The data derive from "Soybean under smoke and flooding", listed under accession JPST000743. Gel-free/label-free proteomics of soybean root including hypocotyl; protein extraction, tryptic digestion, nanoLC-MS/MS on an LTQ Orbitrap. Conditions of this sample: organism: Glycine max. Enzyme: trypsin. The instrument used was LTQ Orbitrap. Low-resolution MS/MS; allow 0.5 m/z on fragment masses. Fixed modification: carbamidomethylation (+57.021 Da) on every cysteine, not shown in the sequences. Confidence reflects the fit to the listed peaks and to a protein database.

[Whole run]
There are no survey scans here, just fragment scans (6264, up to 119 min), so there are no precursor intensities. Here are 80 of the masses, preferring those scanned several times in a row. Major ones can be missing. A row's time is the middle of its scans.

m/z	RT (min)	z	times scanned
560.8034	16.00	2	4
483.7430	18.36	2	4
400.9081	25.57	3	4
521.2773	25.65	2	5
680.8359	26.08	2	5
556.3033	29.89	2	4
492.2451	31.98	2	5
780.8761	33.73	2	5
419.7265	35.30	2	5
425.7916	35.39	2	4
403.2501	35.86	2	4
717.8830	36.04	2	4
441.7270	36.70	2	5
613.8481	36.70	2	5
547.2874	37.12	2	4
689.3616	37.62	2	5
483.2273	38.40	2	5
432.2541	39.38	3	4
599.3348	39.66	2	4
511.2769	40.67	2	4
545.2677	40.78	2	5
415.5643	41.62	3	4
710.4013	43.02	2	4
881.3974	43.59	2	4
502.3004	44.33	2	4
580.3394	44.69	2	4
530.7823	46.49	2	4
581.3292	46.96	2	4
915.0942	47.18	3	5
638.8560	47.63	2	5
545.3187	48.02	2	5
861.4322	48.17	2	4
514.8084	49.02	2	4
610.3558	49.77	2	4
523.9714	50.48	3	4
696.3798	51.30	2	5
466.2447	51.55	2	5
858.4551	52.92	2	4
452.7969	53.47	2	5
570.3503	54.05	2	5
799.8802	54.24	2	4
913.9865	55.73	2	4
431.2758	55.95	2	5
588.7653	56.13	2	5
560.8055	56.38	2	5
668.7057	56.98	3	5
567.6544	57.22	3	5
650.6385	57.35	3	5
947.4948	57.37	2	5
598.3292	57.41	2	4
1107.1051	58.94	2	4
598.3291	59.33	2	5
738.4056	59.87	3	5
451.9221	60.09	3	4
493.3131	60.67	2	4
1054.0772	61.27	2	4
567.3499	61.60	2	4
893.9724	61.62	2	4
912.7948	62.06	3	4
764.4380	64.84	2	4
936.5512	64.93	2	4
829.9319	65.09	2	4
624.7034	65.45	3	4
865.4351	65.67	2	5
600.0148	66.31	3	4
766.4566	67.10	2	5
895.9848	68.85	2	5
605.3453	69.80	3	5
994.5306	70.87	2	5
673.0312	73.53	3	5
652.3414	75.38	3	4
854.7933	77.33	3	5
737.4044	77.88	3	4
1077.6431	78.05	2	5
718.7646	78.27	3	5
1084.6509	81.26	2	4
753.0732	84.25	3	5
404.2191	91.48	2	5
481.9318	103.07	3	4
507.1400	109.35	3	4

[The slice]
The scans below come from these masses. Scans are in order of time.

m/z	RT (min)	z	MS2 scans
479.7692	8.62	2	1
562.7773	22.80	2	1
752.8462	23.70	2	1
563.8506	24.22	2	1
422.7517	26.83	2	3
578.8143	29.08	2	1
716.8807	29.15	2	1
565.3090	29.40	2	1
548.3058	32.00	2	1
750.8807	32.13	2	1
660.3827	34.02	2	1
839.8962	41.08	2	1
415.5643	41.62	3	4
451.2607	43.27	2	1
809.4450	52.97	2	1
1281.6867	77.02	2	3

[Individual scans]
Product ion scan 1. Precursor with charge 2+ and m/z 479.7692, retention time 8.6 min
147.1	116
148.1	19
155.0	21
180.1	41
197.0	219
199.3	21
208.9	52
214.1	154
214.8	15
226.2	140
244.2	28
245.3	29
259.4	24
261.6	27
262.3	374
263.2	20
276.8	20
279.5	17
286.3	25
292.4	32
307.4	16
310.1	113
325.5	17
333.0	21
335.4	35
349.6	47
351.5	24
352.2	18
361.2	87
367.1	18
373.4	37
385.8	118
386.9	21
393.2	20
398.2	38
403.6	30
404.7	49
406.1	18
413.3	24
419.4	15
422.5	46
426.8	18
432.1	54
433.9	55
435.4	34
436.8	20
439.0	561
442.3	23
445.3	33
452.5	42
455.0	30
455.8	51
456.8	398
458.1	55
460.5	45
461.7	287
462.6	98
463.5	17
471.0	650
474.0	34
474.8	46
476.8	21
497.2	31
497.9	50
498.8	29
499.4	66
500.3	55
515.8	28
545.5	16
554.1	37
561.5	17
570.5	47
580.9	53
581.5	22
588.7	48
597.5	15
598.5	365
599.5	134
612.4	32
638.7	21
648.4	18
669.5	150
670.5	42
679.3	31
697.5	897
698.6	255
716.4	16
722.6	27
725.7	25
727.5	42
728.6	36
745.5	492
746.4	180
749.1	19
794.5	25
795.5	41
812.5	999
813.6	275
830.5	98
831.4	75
Peptide: GRPSTVVDK
ID confidence: very strong
Fragment ions: 147.1 (y1) | 262.3 (y2) | 361.2 (y3) | 460.5 (y4) | 745.5 (y7) | 214.1 (b2) | 499.4 (b5) | 598.5 (b6) | 697.5 (b7) | 812.5 (b8) | 244.2 (y2-H2O) | 727.5 (y7-H2O) | 197.0 (b2-NH3) | 794.5 (b8-H2O) | 795.5 (b8-NH3) | 669.5 (a7) | 471.0 (prec-H2O++) | 599.5 (b6 isotope) | 698.6 (b7 isotope) | 746.4 (y7 isotope) | 813.6 (b8 isotope)

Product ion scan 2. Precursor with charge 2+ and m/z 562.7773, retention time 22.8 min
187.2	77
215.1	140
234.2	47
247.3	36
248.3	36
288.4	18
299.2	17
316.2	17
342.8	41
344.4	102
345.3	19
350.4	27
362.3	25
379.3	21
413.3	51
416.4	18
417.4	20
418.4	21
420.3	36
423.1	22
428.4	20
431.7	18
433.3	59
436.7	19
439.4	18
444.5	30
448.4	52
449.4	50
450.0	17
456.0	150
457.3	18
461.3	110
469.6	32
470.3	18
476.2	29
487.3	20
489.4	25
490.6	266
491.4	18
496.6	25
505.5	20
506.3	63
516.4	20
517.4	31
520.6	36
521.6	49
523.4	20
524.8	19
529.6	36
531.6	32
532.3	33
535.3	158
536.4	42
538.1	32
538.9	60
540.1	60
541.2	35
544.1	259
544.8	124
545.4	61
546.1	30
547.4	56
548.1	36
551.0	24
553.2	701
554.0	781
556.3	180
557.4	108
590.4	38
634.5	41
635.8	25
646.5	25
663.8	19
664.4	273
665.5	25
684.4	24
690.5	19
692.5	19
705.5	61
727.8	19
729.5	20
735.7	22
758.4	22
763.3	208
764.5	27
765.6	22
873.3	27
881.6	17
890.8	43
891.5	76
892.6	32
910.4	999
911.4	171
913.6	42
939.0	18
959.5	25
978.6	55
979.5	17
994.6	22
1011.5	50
Peptide: ITFVEDGESK
ID confidence: very strong
Fragment ions: 234.2 (y2) | 420.3 (y4) | 535.3 (y5) | 664.4 (y6) | 763.3 (y7) | 910.4 (y8) | 456.0 (y8++) | 1011.5 (y9) | 215.1 (b2) | 362.3 (b3) | 461.3 (b4) | 590.4 (b5) | 705.5 (b6) | 891.5 (b8) | 978.6 (b9) | 344.4 (b3-H2O) | 187.2 (a2) | 433.3 (a4) | 554.0 (prec-H2O++) | 536.4 (y5 isotope) | 665.5 (y6 isotope) | 764.5 (y7 isotope) | 892.6 (b8 isotope) | 911.4 (y8 isotope) | 979.5 (b9 isotope)

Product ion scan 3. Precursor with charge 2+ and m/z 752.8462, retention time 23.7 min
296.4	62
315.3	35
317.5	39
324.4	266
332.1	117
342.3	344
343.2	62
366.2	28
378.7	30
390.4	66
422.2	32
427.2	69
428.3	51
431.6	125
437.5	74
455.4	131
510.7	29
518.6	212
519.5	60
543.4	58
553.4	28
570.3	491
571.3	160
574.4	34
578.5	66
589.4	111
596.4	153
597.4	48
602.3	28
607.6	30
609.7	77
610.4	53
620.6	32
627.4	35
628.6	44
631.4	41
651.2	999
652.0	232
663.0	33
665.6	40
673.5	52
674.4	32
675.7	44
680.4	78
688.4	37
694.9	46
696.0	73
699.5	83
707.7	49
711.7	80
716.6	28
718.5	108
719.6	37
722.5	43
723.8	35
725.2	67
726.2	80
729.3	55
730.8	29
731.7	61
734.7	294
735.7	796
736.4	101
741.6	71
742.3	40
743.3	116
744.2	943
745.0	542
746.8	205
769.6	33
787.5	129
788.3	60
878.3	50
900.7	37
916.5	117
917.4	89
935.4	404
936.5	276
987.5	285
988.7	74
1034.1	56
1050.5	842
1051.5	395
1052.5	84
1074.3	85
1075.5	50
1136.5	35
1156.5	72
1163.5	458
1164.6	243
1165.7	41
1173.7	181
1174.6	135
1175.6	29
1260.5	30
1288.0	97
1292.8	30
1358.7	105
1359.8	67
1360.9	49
Peptide: GFHIDGCEASVNAK
ID confidence: very strong
Fragment ions: 332.1 (y3) | 431.6 (y4) | 518.6 (y5) | 589.4 (y6) | 718.5 (y7) | 935.4 (y9) | 1050.5 (y10) | 1163.5 (y11) | 651.2 (y12++) | 342.3 (b3) | 455.4 (b4) | 570.3 (b5) | 627.4 (b6) | 787.5 (b7) | 916.5 (b8) | 987.5 (b9) | 1173.7 (b11) | 1358.7 (b13) | 315.3 (y3-NH3) | 324.4 (b3-H2O) | 744.2 (prec-H2O++) | 519.5 (y5 isotope) | 571.3 (b5 isotope) | 719.6 (y7 isotope) | 788.3 (b7 isotope) | 936.5 (y9 isotope) | 988.7 (b9 isotope) | 1051.5 (y10 isotope) | 1164.6 (y11 isotope) | 1174.6 (b11 isotope) | 1359.8 (b13 isotope)

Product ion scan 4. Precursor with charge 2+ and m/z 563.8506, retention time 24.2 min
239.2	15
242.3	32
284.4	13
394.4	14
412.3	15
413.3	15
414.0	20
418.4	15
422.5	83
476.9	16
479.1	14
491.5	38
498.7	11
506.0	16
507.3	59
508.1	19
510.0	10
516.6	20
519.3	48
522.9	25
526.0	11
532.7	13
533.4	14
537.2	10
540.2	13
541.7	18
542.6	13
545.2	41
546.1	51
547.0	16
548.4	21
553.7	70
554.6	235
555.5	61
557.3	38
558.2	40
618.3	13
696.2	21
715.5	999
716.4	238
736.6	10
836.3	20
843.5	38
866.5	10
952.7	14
Peptide: LGLKPVTGVSR
ID confidence: very strong
Fragment ions: 519.3 (y5) | 715.5 (y7) | 843.5 (y8) | 422.5 (y8++) | 507.3 (y10++) | 491.5 (b5-H2O) | 554.6 (prec-H2O++) | 716.4 (y7 isotope)

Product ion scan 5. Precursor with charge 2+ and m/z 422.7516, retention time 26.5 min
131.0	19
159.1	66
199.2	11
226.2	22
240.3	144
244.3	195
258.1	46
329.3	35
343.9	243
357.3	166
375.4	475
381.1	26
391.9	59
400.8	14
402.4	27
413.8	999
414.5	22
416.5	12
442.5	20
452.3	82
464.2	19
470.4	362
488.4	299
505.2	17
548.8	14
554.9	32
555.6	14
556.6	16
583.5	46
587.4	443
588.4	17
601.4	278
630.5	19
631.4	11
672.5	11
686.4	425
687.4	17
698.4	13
Peptide: GTVVLMPK
ID confidence: very strong
Fragment ions: 244.3 (y2) | 375.4 (y3) | 488.4 (y4) | 587.4 (y5) | 686.4 (y6) | 343.9 (y6++) | 159.1 (b2) | 258.1 (b3) | 470.4 (b5) | 601.4 (b6) | 698.4 (b7) | 226.2 (y2-H2O) | 240.3 (b3-H2O) | 452.3 (b5-H2O) | 329.3 (a4) | 357.3 (b4 or y3-H2O) | 413.8 (prec-H2O++) | 588.4 (y5 isotope) | 687.4 (y6 isotope)

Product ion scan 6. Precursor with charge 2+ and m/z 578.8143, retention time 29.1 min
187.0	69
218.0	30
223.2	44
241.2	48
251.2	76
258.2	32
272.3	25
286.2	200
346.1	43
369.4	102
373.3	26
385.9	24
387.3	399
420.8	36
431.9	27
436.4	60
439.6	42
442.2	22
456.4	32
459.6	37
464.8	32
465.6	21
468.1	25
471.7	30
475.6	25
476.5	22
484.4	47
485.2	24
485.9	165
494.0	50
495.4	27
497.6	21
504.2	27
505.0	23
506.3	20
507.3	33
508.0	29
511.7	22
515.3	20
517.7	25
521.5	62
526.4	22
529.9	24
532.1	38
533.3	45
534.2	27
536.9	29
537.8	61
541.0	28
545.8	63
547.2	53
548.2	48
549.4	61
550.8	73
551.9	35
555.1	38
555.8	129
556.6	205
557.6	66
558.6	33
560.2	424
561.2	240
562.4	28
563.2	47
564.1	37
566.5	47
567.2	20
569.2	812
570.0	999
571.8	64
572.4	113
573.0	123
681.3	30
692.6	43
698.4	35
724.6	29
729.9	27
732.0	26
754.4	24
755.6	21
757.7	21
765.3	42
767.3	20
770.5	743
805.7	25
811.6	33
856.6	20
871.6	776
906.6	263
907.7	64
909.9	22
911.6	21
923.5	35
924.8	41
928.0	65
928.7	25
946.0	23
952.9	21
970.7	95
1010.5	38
Peptide: DAVTPDVLQAK
ID confidence: very strong
Fragment ions: 770.5 (y7) | 871.6 (y8) | 970.7 (y9) | 485.9 (y9++) | 286.2 (b3) | 387.3 (b4) | 484.4 (b5) | 698.4 (b7) | 369.4 (b4-H2O) | 570.0 (prec-H2O++)

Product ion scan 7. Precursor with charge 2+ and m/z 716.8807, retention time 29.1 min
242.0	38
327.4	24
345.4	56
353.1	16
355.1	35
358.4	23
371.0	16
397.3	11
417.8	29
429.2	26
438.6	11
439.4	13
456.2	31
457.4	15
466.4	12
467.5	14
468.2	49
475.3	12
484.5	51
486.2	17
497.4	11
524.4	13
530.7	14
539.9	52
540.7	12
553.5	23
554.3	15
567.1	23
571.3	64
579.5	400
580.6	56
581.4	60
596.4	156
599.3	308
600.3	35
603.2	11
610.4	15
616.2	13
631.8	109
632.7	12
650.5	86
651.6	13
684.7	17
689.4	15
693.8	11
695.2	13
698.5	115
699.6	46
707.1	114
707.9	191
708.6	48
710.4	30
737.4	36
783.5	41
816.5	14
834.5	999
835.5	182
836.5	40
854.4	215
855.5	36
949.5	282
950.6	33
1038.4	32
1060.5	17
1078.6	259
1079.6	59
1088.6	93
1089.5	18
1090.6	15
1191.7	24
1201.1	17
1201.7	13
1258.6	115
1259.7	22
Peptide: GLAIEDPSAPHGLR
ID confidence: very strong
Fragment ions: 345.4 (y3) | 579.5 (y5) | 650.5 (y6) | 737.4 (y7) | 834.5 (y8) | 417.8 (y8++) | 949.5 (y9) | 1078.6 (y10) | 539.9 (y10++) | 1191.7 (y11) | 596.4 (y11++) | 631.8 (y12++) | 242.0 (b3) | 484.5 (b5) | 599.3 (b6) | 783.5 (b8) | 854.4 (b9) | 1088.6 (b11) | 1258.6 (b13) | 581.4 (b6-H2O) | 456.2 (a5) | 571.3 (a6) | 707.9 (prec-H2O++) | 580.6 (y5 isotope) | 600.3 (b6 isotope) | 651.6 (y6 isotope) | 835.5 (y8 isotope) | 855.5 (b9 isotope) | 950.6 (y9 isotope) | 1079.6 (y10 isotope) | 1089.5 (b11 isotope) | 1259.7 (b13 isotope)

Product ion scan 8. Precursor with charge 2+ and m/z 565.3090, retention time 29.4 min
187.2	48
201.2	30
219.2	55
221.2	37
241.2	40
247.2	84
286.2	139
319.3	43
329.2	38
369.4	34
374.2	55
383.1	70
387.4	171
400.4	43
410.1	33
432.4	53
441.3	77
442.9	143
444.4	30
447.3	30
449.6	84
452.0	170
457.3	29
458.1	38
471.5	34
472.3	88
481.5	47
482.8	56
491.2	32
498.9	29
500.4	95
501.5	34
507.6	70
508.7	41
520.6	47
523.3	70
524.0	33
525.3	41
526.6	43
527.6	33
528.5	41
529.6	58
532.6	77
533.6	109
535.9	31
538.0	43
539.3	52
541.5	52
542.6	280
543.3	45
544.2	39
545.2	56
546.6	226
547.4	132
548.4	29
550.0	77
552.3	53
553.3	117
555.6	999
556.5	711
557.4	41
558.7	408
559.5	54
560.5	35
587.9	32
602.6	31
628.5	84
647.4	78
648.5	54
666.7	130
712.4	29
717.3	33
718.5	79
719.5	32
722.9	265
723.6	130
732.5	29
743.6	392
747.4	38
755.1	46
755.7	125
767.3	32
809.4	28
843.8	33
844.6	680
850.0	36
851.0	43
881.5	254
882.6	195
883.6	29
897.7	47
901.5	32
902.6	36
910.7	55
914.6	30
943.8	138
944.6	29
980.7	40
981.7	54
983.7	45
Peptide: DAVTPDVLATK
ID confidence: strong
Fragment ions: 319.3 (y3) | 432.4 (y4) | 743.6 (y7) | 844.6 (y8) | 943.8 (y9) | 472.3 (y9++) | 187.2 (b2) | 286.2 (b3) | 387.4 (b4) | 983.7 (b10) | 628.5 (y6-H2O) | 369.4 (b4-H2O) | 944.6 (y9 isotope)

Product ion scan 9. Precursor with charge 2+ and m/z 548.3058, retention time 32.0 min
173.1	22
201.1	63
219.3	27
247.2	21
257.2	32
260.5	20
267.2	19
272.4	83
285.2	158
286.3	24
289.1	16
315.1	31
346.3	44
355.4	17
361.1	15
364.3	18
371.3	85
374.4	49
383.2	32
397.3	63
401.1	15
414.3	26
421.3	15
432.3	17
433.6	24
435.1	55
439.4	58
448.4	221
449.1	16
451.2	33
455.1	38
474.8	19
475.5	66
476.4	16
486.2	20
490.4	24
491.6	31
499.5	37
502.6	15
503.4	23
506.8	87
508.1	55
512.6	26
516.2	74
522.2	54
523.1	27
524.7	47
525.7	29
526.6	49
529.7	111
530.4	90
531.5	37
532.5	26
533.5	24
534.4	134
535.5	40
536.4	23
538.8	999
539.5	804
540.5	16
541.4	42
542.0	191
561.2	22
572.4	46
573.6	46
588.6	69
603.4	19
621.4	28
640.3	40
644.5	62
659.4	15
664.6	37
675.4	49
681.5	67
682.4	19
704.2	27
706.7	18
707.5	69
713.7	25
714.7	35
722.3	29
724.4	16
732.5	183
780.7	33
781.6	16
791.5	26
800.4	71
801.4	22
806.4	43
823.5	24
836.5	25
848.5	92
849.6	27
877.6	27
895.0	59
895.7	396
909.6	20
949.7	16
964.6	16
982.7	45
Peptide: LSYGSITNLK
ID confidence: very strong
Fragment ions: 374.4 (y3) | 475.5 (y4) | 588.6 (y5) | 675.4 (y6) | 732.5 (y7) | 895.7 (y8) | 448.4 (y8++) | 982.7 (y9) | 201.1 (b2) | 621.4 (b6) | 722.3 (b7) | 836.5 (b8) | 877.6 (y8-H2O) | 346.3 (b3-H2O) | 490.4 (b5-H2O) | 173.1 (a2) | 539.5 (prec-H2O++) | 476.4 (y4 isotope)

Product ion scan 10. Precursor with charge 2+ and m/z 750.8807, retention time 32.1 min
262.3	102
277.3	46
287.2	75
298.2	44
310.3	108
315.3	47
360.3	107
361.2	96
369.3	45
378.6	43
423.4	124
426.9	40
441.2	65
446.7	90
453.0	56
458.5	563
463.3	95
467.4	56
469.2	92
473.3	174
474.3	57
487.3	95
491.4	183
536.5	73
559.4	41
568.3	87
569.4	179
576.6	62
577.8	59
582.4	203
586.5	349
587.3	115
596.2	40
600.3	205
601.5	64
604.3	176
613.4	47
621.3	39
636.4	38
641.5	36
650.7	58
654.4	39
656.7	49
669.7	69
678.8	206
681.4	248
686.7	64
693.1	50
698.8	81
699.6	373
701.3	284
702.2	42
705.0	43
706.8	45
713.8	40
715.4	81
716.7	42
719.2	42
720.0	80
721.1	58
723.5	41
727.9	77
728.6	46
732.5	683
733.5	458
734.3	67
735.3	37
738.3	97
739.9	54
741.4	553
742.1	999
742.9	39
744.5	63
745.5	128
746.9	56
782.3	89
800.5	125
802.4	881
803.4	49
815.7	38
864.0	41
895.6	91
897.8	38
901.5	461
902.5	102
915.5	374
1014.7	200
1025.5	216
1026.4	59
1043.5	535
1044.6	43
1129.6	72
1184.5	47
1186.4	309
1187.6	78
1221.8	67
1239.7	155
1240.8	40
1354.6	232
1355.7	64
Peptide: SGGIGDIVTDQPVDK
ID confidence: very strong
Fragment ions: 262.3 (y2) | 458.5 (y4) | 586.5 (y5) | 701.3 (y6) | 802.4 (y7) | 901.5 (y8) | 1014.7 (y9) | 1129.6 (y10) | 1186.4 (y11) | 678.8 (y13++) | 315.3 (b4) | 487.3 (b6) | 600.3 (b7) | 699.6 (b8) | 800.5 (b9) | 915.5 (b10) | 1043.5 (b11) | 1239.7 (b13) | 1354.6 (b14) | 441.2 (y4-NH3) | 568.3 (y5-H2O) | 569.4 (y5-NH3) | 469.2 (b6-H2O) | 582.4 (b7-H2O) | 681.4 (b8-H2O) | 782.3 (b9-H2O) | 1025.5 (b11-H2O) | 1221.8 (b13-H2O) | 287.2 (a4) | 742.1 (prec-H2O++) | 587.3 (y5 isotope) | 601.5 (b7 isotope) | 702.2 (y6 isotope) | 803.4 (y7 isotope) | 902.5 (y8 isotope) | 1044.6 (b11 isotope) | 1187.6 (y11 isotope) | 1240.8 (b13 isotope) | 1355.7 (b14 isotope)

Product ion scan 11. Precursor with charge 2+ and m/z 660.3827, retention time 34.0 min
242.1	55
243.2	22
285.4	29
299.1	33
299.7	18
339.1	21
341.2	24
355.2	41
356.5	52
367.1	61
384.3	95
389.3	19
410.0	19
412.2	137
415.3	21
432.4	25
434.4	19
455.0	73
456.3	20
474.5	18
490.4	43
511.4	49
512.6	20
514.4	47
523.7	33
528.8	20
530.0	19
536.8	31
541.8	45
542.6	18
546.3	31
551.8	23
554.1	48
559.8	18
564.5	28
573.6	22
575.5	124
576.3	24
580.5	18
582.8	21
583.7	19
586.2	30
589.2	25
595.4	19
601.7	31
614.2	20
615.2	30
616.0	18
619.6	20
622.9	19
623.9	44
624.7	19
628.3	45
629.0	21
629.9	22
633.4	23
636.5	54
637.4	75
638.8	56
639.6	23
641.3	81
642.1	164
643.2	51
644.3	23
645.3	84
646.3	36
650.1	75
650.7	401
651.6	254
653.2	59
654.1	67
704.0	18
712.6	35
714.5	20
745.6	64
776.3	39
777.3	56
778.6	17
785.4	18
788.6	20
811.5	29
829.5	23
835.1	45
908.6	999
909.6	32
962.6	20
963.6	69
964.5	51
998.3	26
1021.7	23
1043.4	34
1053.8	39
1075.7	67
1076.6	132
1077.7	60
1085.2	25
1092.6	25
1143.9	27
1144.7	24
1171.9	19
Peptide: VAGAIPVHPGFVR
ID confidence: very strong
Fragment ions: 575.5 (y5) | 712.6 (y6) | 811.5 (y7) | 908.6 (y8) | 1021.7 (y9) | 412.2 (b5) | 745.6 (b8) | 1075.7 (y10-NH3) | 384.3 (a5) | 576.3 (y5 isotope) | 909.6 (y8 isotope)

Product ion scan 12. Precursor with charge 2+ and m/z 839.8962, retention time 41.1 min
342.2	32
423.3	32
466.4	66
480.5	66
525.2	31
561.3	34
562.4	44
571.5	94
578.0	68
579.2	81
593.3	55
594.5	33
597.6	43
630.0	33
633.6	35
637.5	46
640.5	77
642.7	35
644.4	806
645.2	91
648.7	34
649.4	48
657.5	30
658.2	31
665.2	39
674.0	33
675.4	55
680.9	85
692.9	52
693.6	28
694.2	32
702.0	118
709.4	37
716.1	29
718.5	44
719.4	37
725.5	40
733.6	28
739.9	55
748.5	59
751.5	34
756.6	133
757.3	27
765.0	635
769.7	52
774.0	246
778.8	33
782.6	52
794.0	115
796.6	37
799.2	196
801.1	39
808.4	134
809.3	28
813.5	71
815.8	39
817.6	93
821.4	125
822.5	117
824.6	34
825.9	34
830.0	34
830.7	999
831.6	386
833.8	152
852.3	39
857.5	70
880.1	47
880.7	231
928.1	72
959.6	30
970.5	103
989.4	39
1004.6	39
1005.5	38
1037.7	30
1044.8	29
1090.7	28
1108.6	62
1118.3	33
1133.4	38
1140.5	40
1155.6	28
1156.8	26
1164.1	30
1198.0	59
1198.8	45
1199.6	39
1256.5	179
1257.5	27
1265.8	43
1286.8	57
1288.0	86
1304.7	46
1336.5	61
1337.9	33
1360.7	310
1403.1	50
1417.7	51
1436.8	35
Peptide: HWVTLNEPYGYSVN
ID confidence: very strong
Fragment ions: 702.0 (y6) | 799.2 (y7) | 1256.5 (y11) | 1140.5 (b9) | 1360.7 (b11) | 680.9 (b11++) | 774.0 (b13++) | 765.0 (b13-H2O++) | 830.7 (prec-H2O++) | 1257.5 (y11 isotope)

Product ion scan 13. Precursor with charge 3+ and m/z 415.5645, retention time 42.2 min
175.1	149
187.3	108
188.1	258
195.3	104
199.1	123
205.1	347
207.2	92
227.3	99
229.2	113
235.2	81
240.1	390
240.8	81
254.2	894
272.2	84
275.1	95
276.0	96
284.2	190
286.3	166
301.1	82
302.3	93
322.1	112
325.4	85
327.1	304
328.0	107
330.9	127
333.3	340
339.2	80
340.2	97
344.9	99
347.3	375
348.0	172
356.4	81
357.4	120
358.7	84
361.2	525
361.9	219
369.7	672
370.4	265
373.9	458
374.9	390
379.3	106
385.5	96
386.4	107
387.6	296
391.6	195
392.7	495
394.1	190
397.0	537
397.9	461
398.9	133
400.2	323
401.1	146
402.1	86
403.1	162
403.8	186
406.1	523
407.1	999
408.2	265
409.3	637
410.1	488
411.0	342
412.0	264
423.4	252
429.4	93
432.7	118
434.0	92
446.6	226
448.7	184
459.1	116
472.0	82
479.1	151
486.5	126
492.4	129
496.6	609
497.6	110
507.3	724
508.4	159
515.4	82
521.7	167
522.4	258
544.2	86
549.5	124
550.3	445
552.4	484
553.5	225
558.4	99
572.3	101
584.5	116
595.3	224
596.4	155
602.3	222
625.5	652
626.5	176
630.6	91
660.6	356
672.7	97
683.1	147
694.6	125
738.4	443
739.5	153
Peptide: PRPGVWEYLK
ID confidence: strong
Fragment ions: 423.4 (y3) | 552.4 (y4) | 738.4 (y5) | 369.7 (y5++) | 496.6 (y8++) | 507.3 (b5) | 347.3 (b6++) | 254.2 (b2 or b5++) | 508.4 (b5 isotope) | 553.5 (y4 isotope) | 739.5 (y5 isotope)

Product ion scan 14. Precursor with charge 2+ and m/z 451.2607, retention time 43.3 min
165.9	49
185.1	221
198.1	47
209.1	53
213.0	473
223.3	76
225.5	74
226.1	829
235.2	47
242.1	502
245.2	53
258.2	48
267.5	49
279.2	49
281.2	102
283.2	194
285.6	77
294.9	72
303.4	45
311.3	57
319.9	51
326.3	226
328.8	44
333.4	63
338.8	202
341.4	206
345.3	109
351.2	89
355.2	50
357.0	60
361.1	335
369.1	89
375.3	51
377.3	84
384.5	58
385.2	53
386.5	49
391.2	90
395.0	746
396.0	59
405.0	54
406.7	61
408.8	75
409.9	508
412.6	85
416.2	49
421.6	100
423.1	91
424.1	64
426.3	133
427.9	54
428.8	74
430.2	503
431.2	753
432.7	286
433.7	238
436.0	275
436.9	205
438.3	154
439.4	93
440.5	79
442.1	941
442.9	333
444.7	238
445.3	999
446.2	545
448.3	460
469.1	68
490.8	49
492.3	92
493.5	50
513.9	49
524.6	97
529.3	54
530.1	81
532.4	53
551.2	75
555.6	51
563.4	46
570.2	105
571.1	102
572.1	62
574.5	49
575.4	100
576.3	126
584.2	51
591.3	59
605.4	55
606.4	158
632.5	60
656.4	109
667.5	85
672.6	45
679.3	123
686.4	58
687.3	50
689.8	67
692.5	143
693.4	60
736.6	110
Peptide: LVLQPQGF
ID confidence: very strong
Fragment ions: 351.2 (y3) | 448.3 (y4) | 576.3 (y5) | 213.0 (b2) | 326.3 (b3) | 679.3 (b6) | 736.6 (b7) | 185.1 (a2) | 442.1 (prec-H2O++)

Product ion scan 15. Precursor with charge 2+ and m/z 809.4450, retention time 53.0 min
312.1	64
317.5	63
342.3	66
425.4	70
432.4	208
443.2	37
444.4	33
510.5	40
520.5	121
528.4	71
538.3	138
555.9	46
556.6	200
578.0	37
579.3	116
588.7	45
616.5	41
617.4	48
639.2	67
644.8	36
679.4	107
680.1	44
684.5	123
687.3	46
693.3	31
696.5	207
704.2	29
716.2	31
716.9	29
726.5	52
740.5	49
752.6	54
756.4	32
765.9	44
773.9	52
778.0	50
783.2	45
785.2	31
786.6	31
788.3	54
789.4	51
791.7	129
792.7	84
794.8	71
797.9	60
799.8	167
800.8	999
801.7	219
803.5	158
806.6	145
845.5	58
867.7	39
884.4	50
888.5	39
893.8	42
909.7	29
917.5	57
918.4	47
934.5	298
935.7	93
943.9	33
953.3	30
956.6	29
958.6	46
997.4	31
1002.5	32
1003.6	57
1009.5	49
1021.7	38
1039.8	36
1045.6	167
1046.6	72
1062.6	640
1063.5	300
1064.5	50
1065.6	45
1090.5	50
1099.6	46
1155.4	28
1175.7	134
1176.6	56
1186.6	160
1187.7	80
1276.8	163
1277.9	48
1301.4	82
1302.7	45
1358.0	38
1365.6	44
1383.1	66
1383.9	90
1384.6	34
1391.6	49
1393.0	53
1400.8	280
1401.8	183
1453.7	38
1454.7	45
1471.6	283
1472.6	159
Peptide: LLDTIQQNLFDVAK
ID confidence: very strong
Fragment ions: 317.5 (y3) | 432.4 (y4) | 579.3 (y5) | 806.6 (y7) | 934.5 (y8) | 1062.6 (y9) | 1175.7 (y10) | 1276.8 (y11) | 696.5 (y12++) | 342.3 (b3) | 443.2 (b4) | 556.6 (b5) | 684.5 (b6) | 1039.8 (b9) | 1186.6 (b10) | 1400.8 (b12) | 1471.6 (b13) | 917.5 (y8-NH3) | 1045.6 (y9-NH3) | 425.4 (b4-H2O) | 538.3 (b5-H2O) | 909.7 (b8-NH3) | 1021.7 (b9-H2O) | 1383.9 (b12-NH3) | 528.4 (a5) | 800.8 (prec-H2O++) | 935.7 (y8 isotope) | 1046.6 (y9-NH3 isotope) | 1063.5 (y9 isotope) | 1176.6 (y10 isotope) | 1187.7 (b10 isotope) | 1277.9 (y11 isotope) | 1401.8 (b12 isotope) | 1472.6 (b13 isotope)

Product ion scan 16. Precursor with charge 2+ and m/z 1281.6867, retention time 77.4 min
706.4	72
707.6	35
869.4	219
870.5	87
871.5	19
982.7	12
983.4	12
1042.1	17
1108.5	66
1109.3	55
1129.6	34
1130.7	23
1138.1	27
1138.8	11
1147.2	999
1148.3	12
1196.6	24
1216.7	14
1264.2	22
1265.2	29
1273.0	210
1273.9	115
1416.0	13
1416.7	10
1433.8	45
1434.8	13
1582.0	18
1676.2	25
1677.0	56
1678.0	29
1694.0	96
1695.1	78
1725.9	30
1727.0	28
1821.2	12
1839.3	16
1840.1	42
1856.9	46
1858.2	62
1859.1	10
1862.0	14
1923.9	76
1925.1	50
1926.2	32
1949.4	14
Peptide: NGVPIGTPTPLSWLFIYPEGIYK
ID confidence: strong
Fragment ions: 706.4 (y6) | 869.4 (y7) | 1129.6 (y9) | 1725.9 (y14) | 1923.9 (y16) | 1196.6 (y21++) | 1433.8 (b14) | 1694.0 (b16) | 1856.9 (b17) | 1416.7 (b14-NH3) | 1677.0 (b16-NH3) | 1840.1 (b17-NH3) | 1273.0 (prec-H2O++) | 707.6 (y6 isotope) | 870.5 (y7 isotope) | 1130.7 (y9 isotope) | 1434.8 (b14 isotope) | 1678.0 (b16-NH3 isotope) | 1695.1 (b16 isotope) | 1727.0 (y14 isotope)

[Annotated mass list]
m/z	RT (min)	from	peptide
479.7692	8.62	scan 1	GRPSTVVDK
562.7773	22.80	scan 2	ITFVEDGESK
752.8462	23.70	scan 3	GFHIDGCEASVNAK
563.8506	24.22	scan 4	LGLKPVTGVSR
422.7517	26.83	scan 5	GTVVLMPK
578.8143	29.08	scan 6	DAVTPDVLQAK
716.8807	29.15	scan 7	GLAIEDPSAPHGLR
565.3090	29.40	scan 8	DAVTPDVLATK
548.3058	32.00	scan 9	LSYGSITNLK
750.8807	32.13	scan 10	SGGIGDIVTDQPVDK
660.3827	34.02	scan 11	VAGAIPVHPGFVR
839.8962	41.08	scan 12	HWVTLNEPYGYSVN
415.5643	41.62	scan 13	PRPGVWEYLK
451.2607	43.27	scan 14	LVLQPQGF
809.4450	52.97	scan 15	LLDTIQQNLFDVAK
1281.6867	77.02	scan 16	NGVPIGTPTPLSWLFIYPEGIYK